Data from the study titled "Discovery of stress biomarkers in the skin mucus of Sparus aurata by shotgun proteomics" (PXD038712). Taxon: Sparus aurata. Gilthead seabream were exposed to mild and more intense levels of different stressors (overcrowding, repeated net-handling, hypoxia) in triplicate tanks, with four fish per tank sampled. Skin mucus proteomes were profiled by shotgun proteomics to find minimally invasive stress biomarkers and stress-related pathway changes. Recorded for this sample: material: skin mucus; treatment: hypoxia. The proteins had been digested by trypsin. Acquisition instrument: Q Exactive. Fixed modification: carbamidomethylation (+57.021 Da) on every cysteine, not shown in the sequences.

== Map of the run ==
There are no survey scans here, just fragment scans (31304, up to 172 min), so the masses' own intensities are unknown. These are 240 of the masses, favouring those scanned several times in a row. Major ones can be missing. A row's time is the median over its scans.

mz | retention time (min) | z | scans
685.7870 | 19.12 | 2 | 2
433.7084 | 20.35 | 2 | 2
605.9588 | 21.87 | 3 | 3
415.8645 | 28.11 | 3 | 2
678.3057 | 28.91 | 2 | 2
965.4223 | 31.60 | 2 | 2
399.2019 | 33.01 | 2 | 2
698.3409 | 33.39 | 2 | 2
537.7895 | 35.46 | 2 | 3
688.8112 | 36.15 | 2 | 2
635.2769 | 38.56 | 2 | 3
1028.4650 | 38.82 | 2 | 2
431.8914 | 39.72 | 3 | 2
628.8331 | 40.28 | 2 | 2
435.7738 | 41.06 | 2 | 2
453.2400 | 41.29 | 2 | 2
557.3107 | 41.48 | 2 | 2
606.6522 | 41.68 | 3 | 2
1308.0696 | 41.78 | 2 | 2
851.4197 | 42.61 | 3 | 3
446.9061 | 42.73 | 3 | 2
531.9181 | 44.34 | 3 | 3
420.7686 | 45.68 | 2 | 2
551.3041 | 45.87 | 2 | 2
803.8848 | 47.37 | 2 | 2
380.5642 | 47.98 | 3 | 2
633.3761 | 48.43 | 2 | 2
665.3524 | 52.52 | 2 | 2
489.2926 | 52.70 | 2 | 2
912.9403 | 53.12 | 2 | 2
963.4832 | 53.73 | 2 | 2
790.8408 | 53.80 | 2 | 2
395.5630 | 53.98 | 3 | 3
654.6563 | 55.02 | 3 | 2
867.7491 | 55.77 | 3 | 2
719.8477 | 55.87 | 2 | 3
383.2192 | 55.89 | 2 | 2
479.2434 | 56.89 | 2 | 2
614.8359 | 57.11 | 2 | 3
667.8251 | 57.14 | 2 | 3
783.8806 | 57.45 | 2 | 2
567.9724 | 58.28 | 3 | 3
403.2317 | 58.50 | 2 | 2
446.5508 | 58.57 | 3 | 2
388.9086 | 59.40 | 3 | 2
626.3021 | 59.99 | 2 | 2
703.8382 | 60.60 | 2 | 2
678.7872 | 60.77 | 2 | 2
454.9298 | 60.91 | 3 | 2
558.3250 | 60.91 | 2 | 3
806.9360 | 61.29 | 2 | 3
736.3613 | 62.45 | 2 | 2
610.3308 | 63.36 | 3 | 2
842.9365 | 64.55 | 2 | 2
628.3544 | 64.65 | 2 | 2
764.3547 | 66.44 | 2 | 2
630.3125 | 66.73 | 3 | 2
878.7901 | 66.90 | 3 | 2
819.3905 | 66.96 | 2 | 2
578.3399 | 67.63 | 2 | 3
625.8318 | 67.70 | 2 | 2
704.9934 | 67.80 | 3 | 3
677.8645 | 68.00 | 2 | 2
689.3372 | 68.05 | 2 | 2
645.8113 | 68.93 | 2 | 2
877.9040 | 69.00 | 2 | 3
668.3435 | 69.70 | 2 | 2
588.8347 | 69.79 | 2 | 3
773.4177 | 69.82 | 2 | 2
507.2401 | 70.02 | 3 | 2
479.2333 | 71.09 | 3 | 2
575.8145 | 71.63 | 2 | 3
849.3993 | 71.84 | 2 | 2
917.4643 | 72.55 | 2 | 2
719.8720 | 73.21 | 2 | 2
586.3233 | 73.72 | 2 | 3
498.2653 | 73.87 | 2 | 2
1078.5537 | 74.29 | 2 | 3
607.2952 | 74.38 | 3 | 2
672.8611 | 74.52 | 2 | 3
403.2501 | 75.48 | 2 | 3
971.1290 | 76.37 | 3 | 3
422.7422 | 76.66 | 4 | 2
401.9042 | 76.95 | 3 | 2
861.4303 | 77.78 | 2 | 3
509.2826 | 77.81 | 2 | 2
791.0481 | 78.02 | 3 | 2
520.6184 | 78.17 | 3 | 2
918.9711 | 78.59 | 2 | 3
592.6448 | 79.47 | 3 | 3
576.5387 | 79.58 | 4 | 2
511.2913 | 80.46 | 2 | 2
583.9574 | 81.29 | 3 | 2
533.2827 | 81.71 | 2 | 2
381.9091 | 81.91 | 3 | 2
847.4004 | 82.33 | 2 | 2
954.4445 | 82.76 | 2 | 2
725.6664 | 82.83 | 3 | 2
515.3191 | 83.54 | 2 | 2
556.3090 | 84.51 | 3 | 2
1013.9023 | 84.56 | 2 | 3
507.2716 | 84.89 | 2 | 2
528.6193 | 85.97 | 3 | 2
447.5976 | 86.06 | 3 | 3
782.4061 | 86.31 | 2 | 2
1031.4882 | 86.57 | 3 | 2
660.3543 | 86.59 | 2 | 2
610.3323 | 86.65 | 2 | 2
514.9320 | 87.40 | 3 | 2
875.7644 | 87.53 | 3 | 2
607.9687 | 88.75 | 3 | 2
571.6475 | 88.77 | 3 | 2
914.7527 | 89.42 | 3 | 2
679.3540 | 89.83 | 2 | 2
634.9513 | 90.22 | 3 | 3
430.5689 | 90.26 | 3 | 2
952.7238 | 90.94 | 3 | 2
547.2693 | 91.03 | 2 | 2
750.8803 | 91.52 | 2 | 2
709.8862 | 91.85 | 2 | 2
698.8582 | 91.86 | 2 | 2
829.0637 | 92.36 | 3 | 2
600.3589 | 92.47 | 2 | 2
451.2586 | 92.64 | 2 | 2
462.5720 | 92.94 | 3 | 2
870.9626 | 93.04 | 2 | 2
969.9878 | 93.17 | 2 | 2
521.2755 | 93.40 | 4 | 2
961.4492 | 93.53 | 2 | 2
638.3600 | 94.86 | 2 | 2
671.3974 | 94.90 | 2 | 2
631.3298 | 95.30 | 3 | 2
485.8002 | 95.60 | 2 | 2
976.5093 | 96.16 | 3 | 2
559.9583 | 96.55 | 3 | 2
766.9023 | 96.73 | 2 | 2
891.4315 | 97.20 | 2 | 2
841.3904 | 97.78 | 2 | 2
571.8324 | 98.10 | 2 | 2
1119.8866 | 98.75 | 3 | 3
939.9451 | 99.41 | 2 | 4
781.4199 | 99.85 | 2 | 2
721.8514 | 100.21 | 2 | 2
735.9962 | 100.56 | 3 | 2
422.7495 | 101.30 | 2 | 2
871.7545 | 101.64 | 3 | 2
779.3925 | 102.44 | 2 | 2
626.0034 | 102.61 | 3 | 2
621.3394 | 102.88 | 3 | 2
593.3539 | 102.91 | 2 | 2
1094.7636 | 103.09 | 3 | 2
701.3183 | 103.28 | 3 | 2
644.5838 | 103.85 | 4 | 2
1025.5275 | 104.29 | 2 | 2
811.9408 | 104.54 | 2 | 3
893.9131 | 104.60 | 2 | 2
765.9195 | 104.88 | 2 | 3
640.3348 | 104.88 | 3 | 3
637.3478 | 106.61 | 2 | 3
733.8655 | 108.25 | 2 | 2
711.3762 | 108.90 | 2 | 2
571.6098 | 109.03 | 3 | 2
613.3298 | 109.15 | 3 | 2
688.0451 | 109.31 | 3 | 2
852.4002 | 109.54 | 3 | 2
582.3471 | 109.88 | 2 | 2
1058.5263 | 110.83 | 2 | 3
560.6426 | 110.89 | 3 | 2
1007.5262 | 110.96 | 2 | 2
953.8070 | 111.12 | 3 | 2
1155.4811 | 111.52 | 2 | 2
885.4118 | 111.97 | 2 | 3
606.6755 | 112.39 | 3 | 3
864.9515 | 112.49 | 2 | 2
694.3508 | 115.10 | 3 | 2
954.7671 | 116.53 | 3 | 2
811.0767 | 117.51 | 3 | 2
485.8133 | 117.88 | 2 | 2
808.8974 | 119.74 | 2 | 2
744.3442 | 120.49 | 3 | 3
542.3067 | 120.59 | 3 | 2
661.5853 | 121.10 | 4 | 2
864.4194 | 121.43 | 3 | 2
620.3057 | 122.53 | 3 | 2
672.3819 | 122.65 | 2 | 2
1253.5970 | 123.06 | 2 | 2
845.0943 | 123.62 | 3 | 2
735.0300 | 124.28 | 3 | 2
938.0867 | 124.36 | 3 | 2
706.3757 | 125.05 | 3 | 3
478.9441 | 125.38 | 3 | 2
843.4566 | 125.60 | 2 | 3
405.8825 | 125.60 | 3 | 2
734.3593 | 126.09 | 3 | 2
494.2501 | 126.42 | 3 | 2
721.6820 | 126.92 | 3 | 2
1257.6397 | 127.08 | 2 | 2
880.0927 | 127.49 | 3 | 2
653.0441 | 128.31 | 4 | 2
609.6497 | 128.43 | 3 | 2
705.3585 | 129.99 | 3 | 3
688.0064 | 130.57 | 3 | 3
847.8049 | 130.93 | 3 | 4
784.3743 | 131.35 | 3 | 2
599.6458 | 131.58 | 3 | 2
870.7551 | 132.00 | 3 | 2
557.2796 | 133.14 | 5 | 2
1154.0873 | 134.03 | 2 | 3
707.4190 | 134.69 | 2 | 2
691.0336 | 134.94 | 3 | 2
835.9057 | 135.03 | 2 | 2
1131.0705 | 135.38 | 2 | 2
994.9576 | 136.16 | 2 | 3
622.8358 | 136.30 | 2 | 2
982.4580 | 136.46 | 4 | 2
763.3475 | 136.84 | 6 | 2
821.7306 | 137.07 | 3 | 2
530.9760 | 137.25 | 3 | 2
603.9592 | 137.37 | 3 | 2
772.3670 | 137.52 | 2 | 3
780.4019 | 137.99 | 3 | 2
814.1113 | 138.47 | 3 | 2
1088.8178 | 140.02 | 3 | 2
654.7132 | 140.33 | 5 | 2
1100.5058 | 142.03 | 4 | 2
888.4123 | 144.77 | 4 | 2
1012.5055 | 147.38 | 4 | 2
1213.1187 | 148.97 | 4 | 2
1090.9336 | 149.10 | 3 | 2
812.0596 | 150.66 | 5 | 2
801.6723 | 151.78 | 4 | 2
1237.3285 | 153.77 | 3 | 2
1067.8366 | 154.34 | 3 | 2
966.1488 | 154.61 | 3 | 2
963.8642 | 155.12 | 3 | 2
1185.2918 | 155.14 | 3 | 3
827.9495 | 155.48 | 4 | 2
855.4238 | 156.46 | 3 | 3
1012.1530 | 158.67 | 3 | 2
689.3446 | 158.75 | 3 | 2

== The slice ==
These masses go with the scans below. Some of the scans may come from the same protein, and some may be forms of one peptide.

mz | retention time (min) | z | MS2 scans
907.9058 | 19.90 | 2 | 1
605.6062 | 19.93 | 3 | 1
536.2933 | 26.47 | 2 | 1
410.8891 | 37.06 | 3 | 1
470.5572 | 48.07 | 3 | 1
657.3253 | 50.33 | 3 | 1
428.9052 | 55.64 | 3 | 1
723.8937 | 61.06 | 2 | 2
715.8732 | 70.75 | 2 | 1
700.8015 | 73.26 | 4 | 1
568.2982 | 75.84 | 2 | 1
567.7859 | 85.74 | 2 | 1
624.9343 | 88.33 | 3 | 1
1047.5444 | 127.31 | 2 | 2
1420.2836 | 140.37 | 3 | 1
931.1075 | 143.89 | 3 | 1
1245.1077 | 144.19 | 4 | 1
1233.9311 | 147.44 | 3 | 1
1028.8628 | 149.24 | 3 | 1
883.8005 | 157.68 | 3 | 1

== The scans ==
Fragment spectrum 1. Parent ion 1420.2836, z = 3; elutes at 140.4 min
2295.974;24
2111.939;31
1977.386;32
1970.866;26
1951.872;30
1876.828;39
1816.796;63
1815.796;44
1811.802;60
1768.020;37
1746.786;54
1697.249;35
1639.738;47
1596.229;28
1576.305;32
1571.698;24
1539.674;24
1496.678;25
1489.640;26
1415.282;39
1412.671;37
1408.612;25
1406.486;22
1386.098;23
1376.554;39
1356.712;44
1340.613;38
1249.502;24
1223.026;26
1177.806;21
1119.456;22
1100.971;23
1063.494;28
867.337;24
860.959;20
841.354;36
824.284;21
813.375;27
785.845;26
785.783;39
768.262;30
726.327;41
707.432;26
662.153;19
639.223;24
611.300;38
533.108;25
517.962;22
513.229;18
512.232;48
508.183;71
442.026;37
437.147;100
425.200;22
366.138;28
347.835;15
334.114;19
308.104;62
Proposed peptide: CFEAMEVDSLSSSHPVSTHVENPTQIQEMFDDVSYDK (90%)
From: Aminopeptidase (ERAP1, A0A671WWM2)
Assigned peaks: b3 (437.15), b4 (508.18), y15 isotope (1816.80), b2 (308.10), y4 (512.23), y15 (1815.80), y6 (726.33), y11 (1376.55), y5 (611.30), y7 (841.35), b6 (768.26), y12 (1489.64), b5 (639.22), b7 (867.34), b20++ (1100.97), y3 (425.20), y9 (1119.46)

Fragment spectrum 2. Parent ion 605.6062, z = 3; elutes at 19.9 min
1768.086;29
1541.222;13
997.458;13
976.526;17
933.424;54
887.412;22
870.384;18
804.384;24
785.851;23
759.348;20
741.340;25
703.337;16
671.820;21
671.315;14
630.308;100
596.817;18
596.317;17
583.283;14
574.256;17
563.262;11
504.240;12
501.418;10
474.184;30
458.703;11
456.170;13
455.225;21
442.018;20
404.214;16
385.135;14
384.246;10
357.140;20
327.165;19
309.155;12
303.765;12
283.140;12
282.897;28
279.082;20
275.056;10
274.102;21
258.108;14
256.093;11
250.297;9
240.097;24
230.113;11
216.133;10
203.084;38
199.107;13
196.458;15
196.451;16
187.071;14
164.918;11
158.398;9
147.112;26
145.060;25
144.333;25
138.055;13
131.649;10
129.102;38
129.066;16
Proposed peptide: SGEEAPTQQQEPEQEK (99%)
From: Vesicle amine transport 1 (VAT1, A0A671XSC5)
Assigned peaks: y5 (630.31), y1-H2O (129.10), b5 (474.18), y1 (147.11), y6-H2O (741.34), b2 (145.06), y7 (887.41), internal PTQQ (455.23), y11++ isotope (671.82), b3 (274.10), y6 (759.35), internal PTQ (327.17), y7-NH3 (870.38), y3 (404.21), b4-H2O (385.14), y11++ (671.32), internal PTQQQ (583.28), y8-H2O (997.46), b5-H2O (456.17), internal PTQ-H2O (309.16), y9-H2O++ (563.26), b3-H2O (256.09)

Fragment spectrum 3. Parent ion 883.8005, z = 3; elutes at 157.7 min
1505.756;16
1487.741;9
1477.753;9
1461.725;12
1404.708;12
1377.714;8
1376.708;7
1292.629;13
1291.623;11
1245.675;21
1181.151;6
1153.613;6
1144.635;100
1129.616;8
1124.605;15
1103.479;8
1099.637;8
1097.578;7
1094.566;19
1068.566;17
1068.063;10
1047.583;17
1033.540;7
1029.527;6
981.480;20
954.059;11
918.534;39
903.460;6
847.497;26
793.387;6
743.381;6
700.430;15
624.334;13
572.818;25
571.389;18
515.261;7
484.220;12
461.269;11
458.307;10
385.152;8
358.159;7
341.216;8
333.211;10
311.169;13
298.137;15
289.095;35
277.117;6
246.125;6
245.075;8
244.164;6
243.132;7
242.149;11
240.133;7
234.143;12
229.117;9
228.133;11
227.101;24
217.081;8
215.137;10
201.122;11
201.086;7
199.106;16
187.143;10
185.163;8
Proposed peptide: GACILNMLRDFLTPEAFEIGIIR (99%)
From: Aminopeptidase (ERAP1, A0A671WWM2)
Assigned peaks: y10 (1144.64), y8 (918.53), b3 (289.10), y7 (847.50), y10++ (572.82), internal PE (227.10), y11 (1245.68), y5 (571.39), y18++ isotope (1068.57), y9 (1047.58), internal TP (199.11), b13 (1505.76), y6 (700.43), internal PEA (298.14), y19++ (1124.61), b11 isotope (1292.63), b12 (1404.71), b11 (1291.62), internal LN (228.13), internal LT-CO (187.14), y18++ (1068.06), internal LT (215.14), y4 (458.31), a13 (1477.75), b13-H2O (1487.74), a12 isotope (1377.71), internal ILN (341.22), b5 (515.26), a12 (1376.71), internal EA (201.09), internal EI (243.13), y20++ (1181.15), b14-NH3++ (793.39), internal FE (277.12), b9 (1029.53)

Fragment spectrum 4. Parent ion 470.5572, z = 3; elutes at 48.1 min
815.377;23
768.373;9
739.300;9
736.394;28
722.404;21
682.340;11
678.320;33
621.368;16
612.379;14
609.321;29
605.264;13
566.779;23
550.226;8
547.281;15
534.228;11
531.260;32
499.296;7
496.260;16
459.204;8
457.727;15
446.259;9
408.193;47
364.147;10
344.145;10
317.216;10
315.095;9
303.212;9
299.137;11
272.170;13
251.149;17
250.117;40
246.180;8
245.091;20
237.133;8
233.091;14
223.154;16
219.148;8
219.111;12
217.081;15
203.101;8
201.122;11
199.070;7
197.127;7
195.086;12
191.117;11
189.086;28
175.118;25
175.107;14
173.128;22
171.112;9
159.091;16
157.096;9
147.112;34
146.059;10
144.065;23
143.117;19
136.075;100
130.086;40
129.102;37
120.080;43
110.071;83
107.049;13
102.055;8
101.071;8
Proposed peptide: NYAFVHMEDRK (99%)
From: RNA binding motif protein 4.3 (LOC115589474, A0A671Y0U1)
Assigned peaks: imm(Y) (136.08), imm(H) (110.07), y6++ (408.19), imm(F) (120.08), y1-NH3 (130.09), a2 (250.12), y1-H2O (129.10), y1 (147.11), y5 (678.32), y8++ (531.26), y6 (815.38), y9++ (566.78), y4 (547.28), y7++ (457.73), internal AF (219.11), internal AF-CO (191.12), y2 (303.21), internal VH (237.13), imm(E) (102.06)

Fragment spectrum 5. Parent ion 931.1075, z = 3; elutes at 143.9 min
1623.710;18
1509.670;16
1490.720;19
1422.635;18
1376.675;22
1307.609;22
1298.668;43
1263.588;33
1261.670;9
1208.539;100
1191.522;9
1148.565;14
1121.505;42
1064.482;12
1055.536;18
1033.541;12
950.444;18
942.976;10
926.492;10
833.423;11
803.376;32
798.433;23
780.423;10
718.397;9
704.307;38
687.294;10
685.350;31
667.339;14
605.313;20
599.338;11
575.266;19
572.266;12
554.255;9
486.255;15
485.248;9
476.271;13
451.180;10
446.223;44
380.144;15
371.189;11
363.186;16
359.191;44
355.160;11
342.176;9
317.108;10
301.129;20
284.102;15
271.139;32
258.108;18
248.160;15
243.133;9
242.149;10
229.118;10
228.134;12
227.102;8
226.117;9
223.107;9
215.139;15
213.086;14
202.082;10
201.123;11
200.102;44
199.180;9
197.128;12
Proposed peptide: AQAATELLQELNSDVSGNFVEESPDK (90%)
From: NEDD8-activating enzyme E1 regulatory subunit (NAE1, A0A671TL69)
Assigned peaks: y11 (1208.54), y3 (359.19), b2 (200.10), y4 (446.22), y10 (1121.51), y6 (704.31), y7 (803.38), b3 (271.14), b7 (685.35), b8 (798.43), y12 (1307.61), y5 (575.27), b10 (1055.54), y15 (1623.71), y8 (950.44), internal QE (258.11), y13 (1422.64), y14 (1509.67), internal EL-CO (215.14), b7-H2O (667.34), internal PD (213.09), b6 (572.27), y9 (1064.48), internal LN (228.13), internal VE-CO (201.12), internal LQE (371.19), internal NSD (317.11), internal LQ (242.15), b9 (926.49), b8-H2O (780.42), internal VE (229.12), internal NS (202.08), b6-H2O (554.26), y11-NH3 (1191.52), b4 (342.18), internal EL (243.13)

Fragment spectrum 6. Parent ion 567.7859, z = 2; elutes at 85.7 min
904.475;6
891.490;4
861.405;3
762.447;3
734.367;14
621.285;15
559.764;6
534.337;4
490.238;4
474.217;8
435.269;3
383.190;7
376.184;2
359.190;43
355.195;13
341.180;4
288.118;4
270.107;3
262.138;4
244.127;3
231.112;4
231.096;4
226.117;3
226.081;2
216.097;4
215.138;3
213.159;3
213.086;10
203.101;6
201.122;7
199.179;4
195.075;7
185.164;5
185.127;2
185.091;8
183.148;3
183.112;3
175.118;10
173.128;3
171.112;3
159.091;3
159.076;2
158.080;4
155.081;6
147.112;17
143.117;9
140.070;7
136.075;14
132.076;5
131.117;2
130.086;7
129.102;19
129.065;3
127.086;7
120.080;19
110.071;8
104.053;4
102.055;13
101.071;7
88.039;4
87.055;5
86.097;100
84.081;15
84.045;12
Proposed peptide: ETGLLFDPDK (99%)
From: Aminopeptidase (ERAP1, A0A671WWM2)
Assigned peaks: imm(L/I) (86.10), y3 (359.19), imm(F) (120.08), y1-H2O (129.10), y1 (147.11), imm(K-NH3) (84.08), y5 (621.29), y6 (734.37), a1 (102.06), imm(E-H2O) (84.05), b2-H2O (213.09), internal GL-CO (143.12), y4 (474.22), y1-NH3 (130.09), b4-H2O (383.19), y8 (904.48), a2 (203.10), y2 (262.14), b2 (231.10), imm(D) (88.04), y3-H2O (341.18), b3 (288.12), b3-H2O (270.11), internal GL (171.11), y2-H2O (244.13), internal TG (159.08), internal LFD (376.18)

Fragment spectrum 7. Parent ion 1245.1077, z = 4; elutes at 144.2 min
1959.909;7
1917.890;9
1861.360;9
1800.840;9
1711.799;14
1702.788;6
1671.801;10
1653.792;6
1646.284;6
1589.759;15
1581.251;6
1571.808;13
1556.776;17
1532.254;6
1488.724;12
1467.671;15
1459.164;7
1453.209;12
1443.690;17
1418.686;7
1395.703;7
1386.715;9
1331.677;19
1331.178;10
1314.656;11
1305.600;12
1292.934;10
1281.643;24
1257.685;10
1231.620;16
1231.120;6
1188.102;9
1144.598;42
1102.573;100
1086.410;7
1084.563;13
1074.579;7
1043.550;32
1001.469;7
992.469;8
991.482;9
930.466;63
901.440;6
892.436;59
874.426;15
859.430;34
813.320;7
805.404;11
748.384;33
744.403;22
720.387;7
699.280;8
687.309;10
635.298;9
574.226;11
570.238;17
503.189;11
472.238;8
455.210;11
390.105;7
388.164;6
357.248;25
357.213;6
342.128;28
Proposed peptide: not identified

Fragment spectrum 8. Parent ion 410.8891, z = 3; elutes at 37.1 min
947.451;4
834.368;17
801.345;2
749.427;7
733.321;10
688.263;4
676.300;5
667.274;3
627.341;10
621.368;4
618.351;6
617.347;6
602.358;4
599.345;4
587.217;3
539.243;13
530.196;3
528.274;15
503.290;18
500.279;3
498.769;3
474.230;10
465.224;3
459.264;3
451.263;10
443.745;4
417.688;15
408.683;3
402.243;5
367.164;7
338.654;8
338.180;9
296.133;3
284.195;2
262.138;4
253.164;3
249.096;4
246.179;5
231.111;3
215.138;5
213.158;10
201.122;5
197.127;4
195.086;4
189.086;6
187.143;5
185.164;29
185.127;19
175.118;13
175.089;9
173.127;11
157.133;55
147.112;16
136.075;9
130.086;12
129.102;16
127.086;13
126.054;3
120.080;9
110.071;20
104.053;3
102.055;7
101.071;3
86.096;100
Proposed peptide: ALVLTGHGGYDK (99%)
From: Vesicle amine transport 1 (VAT1, A0A671XSC5)
Assigned peaks: imm(L/I) (86.10), a2 (157.13), internal LV-CO (185.16), imm(H) (110.07), b2 (185.13), y8 (834.37), y1-H2O (129.10), y1 (147.11), y8++ (417.69), y5 (539.24), y1-NH3 (130.09), internal LV (213.16), y7 (733.32), y9++ (474.23), imm(Y) (136.08), y6++ (338.65), b8 (749.43), y7++ (367.16), internal LT-CO (187.14), internal LT (215.14), y6 (676.30), internal GH (195.09), internal LT-H2O (197.13), y2 (262.14), y9 (947.45), internal TGH (296.13), y9-H2O++ (465.22), y8-H2O++ (408.68), b3 (284.20)
Likely interfering peptide: LREEVVTNIR (3+), giving y1 (175.12), y3 (402.24), y4 (503.29), b4 (528.27), y5 (602.36), b5 (627.34)

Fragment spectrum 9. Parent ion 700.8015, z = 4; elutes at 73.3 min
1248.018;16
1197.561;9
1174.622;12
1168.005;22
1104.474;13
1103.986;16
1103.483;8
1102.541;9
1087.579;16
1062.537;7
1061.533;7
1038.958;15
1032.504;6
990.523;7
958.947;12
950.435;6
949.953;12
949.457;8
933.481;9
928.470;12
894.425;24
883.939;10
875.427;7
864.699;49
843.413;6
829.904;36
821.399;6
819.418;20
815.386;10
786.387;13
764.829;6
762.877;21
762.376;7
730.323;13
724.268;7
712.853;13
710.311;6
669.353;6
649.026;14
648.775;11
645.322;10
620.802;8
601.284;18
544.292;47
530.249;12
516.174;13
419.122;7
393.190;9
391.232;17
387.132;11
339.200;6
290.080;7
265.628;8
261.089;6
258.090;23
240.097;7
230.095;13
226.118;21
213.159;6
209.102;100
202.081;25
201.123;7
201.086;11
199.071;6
Proposed peptide: AHPCEECEESFARPEQLEAHMSR (99%)
From: Putative zinc finger protein 66 (znf576.2, A0A671XIS4)
Assigned peaks: b2 (209.10), y21+++ (864.70), y14++ (829.90), y15++ (894.43), internal PC (258.09), y19++ (1168.01), y5 (601.28), y20++ (1248.02), y18++ isotope (1103.99), y17++ (1038.96), y21++++ isotope (649.03), y13++ (786.39), y12++ (712.85), internal PC-CO (230.10), y6 (730.32), internal PCEE (516.17), y4 (530.25), y16++ (958.95), y21++++ (648.78), internal PCE (387.13), internal EA (201.09), y3 (393.19), y10 (1197.56), y18++ (1103.48), y4++ (265.63), internal CEE (419.12), b6 (724.27), internal CE (290.08), y7 (843.41), y16-NH3++ (950.44)

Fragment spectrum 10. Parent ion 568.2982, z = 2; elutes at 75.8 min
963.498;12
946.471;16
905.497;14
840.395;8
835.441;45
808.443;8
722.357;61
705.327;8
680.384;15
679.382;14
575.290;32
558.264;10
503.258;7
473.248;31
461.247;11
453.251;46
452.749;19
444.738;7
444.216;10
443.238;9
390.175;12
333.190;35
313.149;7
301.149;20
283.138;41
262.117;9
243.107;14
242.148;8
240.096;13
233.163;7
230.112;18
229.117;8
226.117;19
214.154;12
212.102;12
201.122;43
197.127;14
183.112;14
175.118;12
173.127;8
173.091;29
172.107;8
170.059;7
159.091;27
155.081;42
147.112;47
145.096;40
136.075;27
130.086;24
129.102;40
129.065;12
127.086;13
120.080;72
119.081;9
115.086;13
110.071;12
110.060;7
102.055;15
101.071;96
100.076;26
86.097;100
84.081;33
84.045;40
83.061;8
Proposed peptide: ATQLFNQWK (99%)
From: Aminopeptidase (ERAP1, A0A671WWM2)
Assigned peaks: imm(L/I) (86.10), imm(Q) (101.07), imm(F) (120.08), y5 (722.36), y1 (147.11), y6 (835.44), b2-H2O (155.08), b3-H2O (283.14), imm(Q-NH3) (84.05), y1-H2O (129.10), a2 (145.10), y2 (333.19), imm(K-NH3) (84.08), y4 (575.29), b2 (173.09), imm(W) (159.09), y1-NH3 (130.09), b3 (301.15), internal TQ (230.11), y7-NH3 (946.47), internal NQ (243.11), internal QL-CO (214.15), internal FNQ (390.18), y7 (963.50), internal TQ-H2O (212.10), y3 (461.25), y4-NH3 (558.26), y3-NH3 (444.22), internal FN (262.12), y3-H2O (443.24), y5-NH3 (705.33), internal QL (242.15), internal QLFN (503.26)

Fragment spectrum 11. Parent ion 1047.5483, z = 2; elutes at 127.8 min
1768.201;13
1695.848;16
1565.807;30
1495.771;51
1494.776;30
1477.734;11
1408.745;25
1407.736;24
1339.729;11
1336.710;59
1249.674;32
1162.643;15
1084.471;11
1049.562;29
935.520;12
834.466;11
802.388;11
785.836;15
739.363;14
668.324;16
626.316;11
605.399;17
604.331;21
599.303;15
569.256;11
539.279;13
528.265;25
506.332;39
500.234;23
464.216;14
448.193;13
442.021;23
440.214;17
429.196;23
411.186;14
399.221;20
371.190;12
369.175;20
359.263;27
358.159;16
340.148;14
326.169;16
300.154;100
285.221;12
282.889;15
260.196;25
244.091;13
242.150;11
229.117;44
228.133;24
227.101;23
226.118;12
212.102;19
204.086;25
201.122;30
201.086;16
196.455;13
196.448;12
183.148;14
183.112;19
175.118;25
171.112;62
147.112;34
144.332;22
Proposed peptide: no confident match

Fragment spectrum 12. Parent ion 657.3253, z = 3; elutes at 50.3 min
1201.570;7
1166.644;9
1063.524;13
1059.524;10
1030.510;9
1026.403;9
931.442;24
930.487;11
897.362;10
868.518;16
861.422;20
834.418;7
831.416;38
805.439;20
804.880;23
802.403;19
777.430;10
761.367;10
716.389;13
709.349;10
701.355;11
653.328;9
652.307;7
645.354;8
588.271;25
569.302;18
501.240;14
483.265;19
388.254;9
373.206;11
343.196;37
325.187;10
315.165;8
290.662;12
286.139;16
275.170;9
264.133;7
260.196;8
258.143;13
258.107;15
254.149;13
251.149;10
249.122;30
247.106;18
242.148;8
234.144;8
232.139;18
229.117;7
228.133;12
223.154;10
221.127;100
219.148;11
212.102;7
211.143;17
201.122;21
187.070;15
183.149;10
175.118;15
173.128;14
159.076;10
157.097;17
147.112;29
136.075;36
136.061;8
Proposed peptide: TFLSSEELTQHQPTHSK (99%)
From: Putative zinc finger protein 66 (znf576.2, A0A671XIS4)
Assigned peaks: a2 (221.13), internal LTQ (343.20), b2 (249.12), y1 (147.11), y14++ (804.88), y15++ (861.42), y5 (569.30), y9 (1063.52), internal LTQ-H2O (325.19), y13++ (761.37), y11++ (653.33), y2 (234.14), y7 (834.42)

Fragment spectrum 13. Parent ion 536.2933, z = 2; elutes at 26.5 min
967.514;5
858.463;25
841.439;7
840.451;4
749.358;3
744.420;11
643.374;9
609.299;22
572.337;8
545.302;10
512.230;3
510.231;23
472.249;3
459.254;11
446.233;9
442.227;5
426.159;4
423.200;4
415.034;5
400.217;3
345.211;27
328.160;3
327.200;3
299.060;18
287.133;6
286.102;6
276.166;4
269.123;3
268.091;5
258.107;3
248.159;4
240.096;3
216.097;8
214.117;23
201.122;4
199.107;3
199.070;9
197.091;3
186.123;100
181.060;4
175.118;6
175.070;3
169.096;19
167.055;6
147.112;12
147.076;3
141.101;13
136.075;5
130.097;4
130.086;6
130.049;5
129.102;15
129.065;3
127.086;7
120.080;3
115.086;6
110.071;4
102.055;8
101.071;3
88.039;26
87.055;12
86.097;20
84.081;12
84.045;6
Proposed peptide: NVNTALNPTK (99%)
From: NEDD8-activating enzyme E1 regulatory subunit (NAE1, A0A671TL69)
Assigned peaks: a2 (186.12), y3 (345.21), y8 (858.46), b2 (214.12), imm(L/I) (86.10), y1-H2O (129.10), y1 (147.11), imm(K-NH3) (84.08), a1 (87.06), y7 (744.42), y4 (459.25), y6 (643.37), internal NT (216.10), y5 (572.34), y8-NH3 (841.44), y1-NH3 (130.09), internal NTA (287.13), y4-NH3 (442.23), y8-H2O (840.45), y2 (248.16), internal NTAL (400.22), internal NTA-H2O (269.12), b3 (328.16), y3-H2O (327.20), b2-NH3 (197.09), internal PT (199.11)

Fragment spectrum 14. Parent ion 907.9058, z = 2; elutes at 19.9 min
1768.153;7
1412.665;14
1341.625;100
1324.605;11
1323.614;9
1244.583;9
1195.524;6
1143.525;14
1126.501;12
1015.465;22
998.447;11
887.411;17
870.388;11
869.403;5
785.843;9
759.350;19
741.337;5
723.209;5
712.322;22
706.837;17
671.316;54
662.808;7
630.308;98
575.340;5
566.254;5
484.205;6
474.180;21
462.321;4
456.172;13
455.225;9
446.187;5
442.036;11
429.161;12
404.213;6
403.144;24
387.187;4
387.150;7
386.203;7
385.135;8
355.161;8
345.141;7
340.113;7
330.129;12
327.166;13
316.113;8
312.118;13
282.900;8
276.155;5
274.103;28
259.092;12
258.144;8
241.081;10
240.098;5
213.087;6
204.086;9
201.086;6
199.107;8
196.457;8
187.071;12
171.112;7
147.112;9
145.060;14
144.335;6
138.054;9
The same neutral mass as scan 2, at another charge and at about the same time. Recurring here: that scan's b3, b5, y1, y3, y5, y6, y7 and y11++.
Proposed peptide: SGEEAPTQQQEPEQEK (99%)
From: Vesicle amine transport 1 (VAT1, A0A671XSC5)
Assigned peaks: y11 (1341.63), y5 (630.31), y11++ (671.32), b3 (274.10), b4 (403.14), y8 (1015.47), internal PTQQQE (712.32), b5 (474.18), y6 (759.35), y7 (887.41), y12++ (706.84), b2 (145.06), y12 (1412.67), y9 (1143.53), internal PTQ (327.17), internal EEA-H2O (312.12), b5-H2O (456.17), internal EEA (330.13), internal EE (259.09), internal GE (187.07), y9-NH3 (1126.50), y7-NH3 (870.39), y8-NH3 (998.45), y11-NH3 (1324.61), internal EE-H2O (241.08), y10 (1244.58), internal PTQQ (455.23), y11-H2O (1323.61), y1 (147.11), internal GEE (316.11), b4-H2O (385.14), internal PT (199.11), internal QEP (355.16), y2-H2O (258.14), y11-NH3++ (662.81), internal PT-CO (171.11), y3-H2O (386.20), internal EQE (387.15), y3 (404.21), internal QEPE (484.21), internal EA (201.09), y2 (276.16), y7-H2O (869.40), a5 (446.19), y6-H2O (741.34), y3-NH3 (387.19)

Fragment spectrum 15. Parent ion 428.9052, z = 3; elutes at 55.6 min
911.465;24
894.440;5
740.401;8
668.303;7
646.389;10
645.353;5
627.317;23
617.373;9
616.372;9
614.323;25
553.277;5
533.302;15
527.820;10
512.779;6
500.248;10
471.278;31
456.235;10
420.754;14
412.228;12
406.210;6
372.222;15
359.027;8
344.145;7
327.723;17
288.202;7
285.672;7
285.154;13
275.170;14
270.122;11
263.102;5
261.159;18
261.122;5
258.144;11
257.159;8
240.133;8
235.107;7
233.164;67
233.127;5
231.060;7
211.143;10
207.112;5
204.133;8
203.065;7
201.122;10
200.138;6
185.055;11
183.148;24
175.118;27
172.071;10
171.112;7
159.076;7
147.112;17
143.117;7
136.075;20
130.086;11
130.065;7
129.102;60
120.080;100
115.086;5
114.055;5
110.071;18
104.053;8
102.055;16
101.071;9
Proposed peptide: IFIGNLSQHAGK (99%)
From: RNA binding motif protein 4.3 (LOC115589474, A0A671Y0U1)
Assigned peaks: imm(F) (120.08), a2 (233.16), y1-H2O (129.10), y9 (911.47), y6 (627.32), b2 (261.16), imm(H) (110.07), y1 (147.11), y3 (275.17), internal IGN (285.15), y4 (412.23), y3-NH3 (258.14), y1-NH3 (130.09), y9++ (456.24), imm(Q) (101.07), y3-H2O (257.16), y7 (740.40), y2 (204.13), y10++ (512.78), y9-NH3 (894.44)

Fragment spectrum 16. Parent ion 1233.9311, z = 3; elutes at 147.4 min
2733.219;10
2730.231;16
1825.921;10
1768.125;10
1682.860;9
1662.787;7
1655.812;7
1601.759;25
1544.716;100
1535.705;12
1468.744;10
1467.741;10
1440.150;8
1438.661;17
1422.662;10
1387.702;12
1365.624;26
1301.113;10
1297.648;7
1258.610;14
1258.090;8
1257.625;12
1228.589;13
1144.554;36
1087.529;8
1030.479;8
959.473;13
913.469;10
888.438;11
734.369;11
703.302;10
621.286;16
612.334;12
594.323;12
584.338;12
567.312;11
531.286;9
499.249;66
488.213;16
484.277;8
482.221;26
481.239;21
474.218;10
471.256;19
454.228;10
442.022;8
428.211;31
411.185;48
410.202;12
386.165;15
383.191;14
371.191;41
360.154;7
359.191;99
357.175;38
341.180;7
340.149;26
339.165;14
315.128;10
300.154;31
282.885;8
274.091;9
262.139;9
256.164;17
Relative to scan 6, the neutral mass is about 2565.21 Da heavier. Shared peaks include that scan's y2, y3, y4, y5 and y6.
Proposed peptide: QDLAAIPDFQSGAMENWGLTTYRETGLLFDPDK (90%)
From: Aminopeptidase (ERAP1, A0A671WWM2)
Assigned peaks: y27++ (1544.72), y3 (359.19), b5 (499.25), b4-NH3 (411.19), internal DLAA (371.19), b3 (357.18), internal DLA (300.15), b4 (428.21), b3-NH3 (340.15), b5-NH3 (482.22), b5-H2O (481.24), a5 (471.26), internal LAA (256.16), internal PDFQ (488.21), y5 (621.29), b3-H2O (339.17), b4-H2O (410.20), b6 (612.33), b6-H2O (594.32), a6 (584.34), y27-H2O++ (1535.71), y6 (734.37), y4 (474.22), y23++ (1301.11), y16 (1825.92), y16++ (913.47), y2 (262.14), internal PDF (360.15), b30-NH3++ (1662.79), y14 (1655.81), y3-H2O (341.18)

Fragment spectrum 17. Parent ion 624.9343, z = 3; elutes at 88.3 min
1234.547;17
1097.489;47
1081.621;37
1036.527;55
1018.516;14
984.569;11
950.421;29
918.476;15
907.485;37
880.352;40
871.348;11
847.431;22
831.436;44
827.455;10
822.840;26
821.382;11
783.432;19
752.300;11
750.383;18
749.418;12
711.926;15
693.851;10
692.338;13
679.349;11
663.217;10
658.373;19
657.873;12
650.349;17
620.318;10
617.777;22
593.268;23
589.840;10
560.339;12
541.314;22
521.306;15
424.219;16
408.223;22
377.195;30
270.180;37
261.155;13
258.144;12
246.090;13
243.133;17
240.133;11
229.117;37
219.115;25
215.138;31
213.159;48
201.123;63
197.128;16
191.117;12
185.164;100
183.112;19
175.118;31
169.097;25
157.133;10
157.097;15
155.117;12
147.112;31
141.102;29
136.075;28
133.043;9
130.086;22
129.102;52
Proposed peptide: IDSCYHFEEVTDAMR (99%)
From: Vesicle amine transport 1 (VAT1, A0A671XSC5)
Assigned peaks: a2 (201.12), y9 (1097.49), y14++ (880.35), b2 (229.12), y1 (175.12), y3 (377.20), y8 (950.42), imm(Y) (136.08), y13++ (822.84), y5 (593.27), y10++ (617.78), y10 (1234.55), y6 (692.34), y7 (821.38), y14-H2O++ (871.35), imm(C(cam)) (133.04)

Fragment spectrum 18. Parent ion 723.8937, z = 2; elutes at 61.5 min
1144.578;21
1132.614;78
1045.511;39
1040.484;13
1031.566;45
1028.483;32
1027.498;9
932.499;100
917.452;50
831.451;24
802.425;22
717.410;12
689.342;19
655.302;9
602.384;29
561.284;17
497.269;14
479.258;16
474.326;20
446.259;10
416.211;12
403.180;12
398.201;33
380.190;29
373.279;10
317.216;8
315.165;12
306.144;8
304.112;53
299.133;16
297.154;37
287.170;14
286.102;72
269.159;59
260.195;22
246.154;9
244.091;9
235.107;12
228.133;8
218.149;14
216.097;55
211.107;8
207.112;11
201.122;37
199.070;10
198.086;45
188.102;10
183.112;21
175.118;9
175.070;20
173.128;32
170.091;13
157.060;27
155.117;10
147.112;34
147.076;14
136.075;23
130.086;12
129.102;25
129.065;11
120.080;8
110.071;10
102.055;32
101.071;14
Proposed peptide: GGTVTVTNDGATILK (99%)
From: T-complex protein 1 subunit beta (CCT2, A0A671W8P1)
Assigned peaks: y9 (932.50), y11 (1132.61), b3 (216.10), b3-H2O (198.09), y10 (1031.57), b4-H2O (297.15), y1 (147.11), b5-H2O (398.20), y6 (602.38), y1-H2O (129.10), y8 (831.45), y2 (260.20), y4 (474.33), a4 (287.17), b6-H2O (497.27), y1-NH3 (130.09), y7 (717.41), b5 (416.21), b4 (315.17), y3 (373.28), a3 (188.10), internal DGA (244.09)

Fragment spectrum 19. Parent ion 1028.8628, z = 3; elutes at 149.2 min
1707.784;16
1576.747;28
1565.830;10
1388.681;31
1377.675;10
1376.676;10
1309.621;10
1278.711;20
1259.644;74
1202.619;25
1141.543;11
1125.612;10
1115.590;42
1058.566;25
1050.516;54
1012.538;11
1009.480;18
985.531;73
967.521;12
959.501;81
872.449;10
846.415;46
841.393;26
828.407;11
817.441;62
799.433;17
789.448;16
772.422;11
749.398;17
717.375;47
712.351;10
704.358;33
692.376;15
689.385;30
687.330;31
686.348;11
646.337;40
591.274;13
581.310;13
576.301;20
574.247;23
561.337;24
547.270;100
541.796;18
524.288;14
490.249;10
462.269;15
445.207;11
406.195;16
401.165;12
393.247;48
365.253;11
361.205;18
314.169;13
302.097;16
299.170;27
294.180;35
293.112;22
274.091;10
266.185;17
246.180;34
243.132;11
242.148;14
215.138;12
Proposed peptide: QGLYELLPAPPVVMGMEGSGVIEAVGEDVK (99%)
From: Vesicle amine transport 1 (VAT1, A0A671XSC5)
Assigned peaks: y5 (547.27), y9 (959.50), y13 (1259.64), b9 (985.53), b7 (817.44), y21++ (1050.52), internal PPVV (393.25), y7 (717.38), y8 (846.42), y11 (1115.59), y6 (646.34), internal PPV (294.18), y2 (246.18), b6 (704.36), y14 (1388.68), b6-NH3 (687.33), y16 (1576.75), b3 (299.17), y10 (1058.57), y12 (1202.62), internal PAPPVV (561.34), b5-NH3 (574.25), internal YE (293.11), b12 (1278.71), y3 (361.21), b7-H2O (799.43), y17 (1707.78), internal LYE (406.20), internal GED (302.10), a7 (789.45), internal PAPPV (462.27), internal PPVVM (524.29), internal IEA (314.17), internal PPVVMG (581.31), b5 (591.27), b9-H2O (967.52), internal VGED (401.17), internal EL-CO (215.14), b6-H2O (686.35), internal EL (243.13), y8-H2O (828.41), b4-NH3 (445.21), y4 (490.25), b15 (1565.83)

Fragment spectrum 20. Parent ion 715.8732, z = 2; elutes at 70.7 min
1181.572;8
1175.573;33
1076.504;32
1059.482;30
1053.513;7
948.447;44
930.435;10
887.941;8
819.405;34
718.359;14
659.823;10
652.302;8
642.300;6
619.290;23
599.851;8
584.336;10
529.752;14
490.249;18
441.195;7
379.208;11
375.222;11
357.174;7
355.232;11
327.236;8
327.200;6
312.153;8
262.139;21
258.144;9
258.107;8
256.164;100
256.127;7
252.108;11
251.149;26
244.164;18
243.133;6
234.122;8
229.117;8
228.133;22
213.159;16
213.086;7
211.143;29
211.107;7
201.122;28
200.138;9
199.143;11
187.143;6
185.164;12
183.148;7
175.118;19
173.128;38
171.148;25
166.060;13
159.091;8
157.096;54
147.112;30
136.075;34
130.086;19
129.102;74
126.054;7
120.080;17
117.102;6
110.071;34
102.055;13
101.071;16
Proposed peptide: GVVVQETVEDIDK (99%)
From: Reticulocalbin 3, EF-hand calcium binding domain (rcn3, A0A671VCM1)
Assigned peaks: b3 (256.16), a2 (129.10), b2 (157.10), y8 (948.45), internal TV-CO (173.13), y7 (819.41), y10 (1175.57), y9 (1076.50), y9-NH3 (1059.48), y1 (147.11), internal TV (201.12), internal VV-CO (171.15), y5 (619.29), internal VQ (228.13), y2 (262.14), y1-NH3 (130.09), y4 (490.25), imm(Q) (101.07), y9-H2O++ (529.75), y6 (718.36), imm(E) (102.06), internal VV (199.14), b4 (355.23), y3 (375.22), y8-H2O (930.44), internal VQ-CO (200.14), internal QE (258.11), a4 (327.24), internal VE (229.12), internal VQE (357.17), internal VE-H2O (211.11), internal VVQ (327.20)

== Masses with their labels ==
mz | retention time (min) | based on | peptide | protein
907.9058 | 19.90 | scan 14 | SGEEAPTQQQEPEQEK | VAT1
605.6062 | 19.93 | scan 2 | SGEEAPTQQQEPEQEK | VAT1
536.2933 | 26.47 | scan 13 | NVNTALNPTK | NAE1
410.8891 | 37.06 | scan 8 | ALVLTGHGGYDK | VAT1
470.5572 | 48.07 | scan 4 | NYAFVHMEDRK | RNA binding motif protein 4.3 (A0A671Y0U1)
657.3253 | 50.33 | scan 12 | TFLSSEELTQHQPTHSK | znf576.2
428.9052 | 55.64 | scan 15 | IFIGNLSQHAGK | RNA binding motif protein 4.3 (A0A671Y0U1)
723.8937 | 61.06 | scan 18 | GGTVTVTNDGATILK | CCT2
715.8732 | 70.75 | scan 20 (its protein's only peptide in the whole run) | GVVVQETVEDIDK | rcn3 (rests on one peptide)
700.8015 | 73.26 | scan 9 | AHPCEECEESFARPEQLEAHMSR | znf576.2
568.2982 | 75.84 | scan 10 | ATQLFNQWK | ERAP1
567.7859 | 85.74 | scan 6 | ETGLLFDPDK | ERAP1
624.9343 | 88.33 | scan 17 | IDSCYHFEEVTDAMR | VAT1
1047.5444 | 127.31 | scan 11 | unassigned | -
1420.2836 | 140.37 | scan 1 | CFEAMEVDSLSSSHPVSTHVENPTQIQEMFDDVSYDK | ERAP1
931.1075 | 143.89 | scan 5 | AQAATELLQELNSDVSGNFVEESPDK | NAE1
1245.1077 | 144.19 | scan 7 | unassigned | -
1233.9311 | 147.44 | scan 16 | QDLAAIPDFQSGAMENWGLTTYRETGLLFDPDK | ERAP1
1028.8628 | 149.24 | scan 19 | QGLYELLPAPPVVMGMEGSGVIEAVGEDVK | VAT1
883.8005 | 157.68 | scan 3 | GACILNMLRDFLTPEAFEIGIIR | ERAP1

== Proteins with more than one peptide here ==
- Scans 1, 3, 6, 10 and 16: 5 peptides of Aminopeptidase (ERAP1, A0A671WWM2). These scans cover residues 295-327, 393-452 and 741-749 of its 940 residues.
- Scans 2, 8, 14, 17 and 19: 4 peptides of Vesicle amine transport 1 (VAT1, A0A671XSC5). These scans cover residues 2-17, 65-76, 112-141 and 372-386 of its 444 residues.
- Scans 4 and 15: 2 peptides of RNA binding motif protein 4.3 (LOC115589474, A0A671Y0U1). These scans cover residues 4-15 and 36-46 of its 342 residues.
- Scans 5 and 13: 2 peptides of NEDD8-activating enzyme E1 regulatory subunit (NAE1, A0A671TL69). These scans cover residues 85-110 and 270-279 of its 533 residues.
- Scans 9 and 12: 2 peptides of Putative zinc finger protein 66 (znf576.2, A0A671XIS4). These scans cover residues 100-116 and 352-374 of its 415 residues.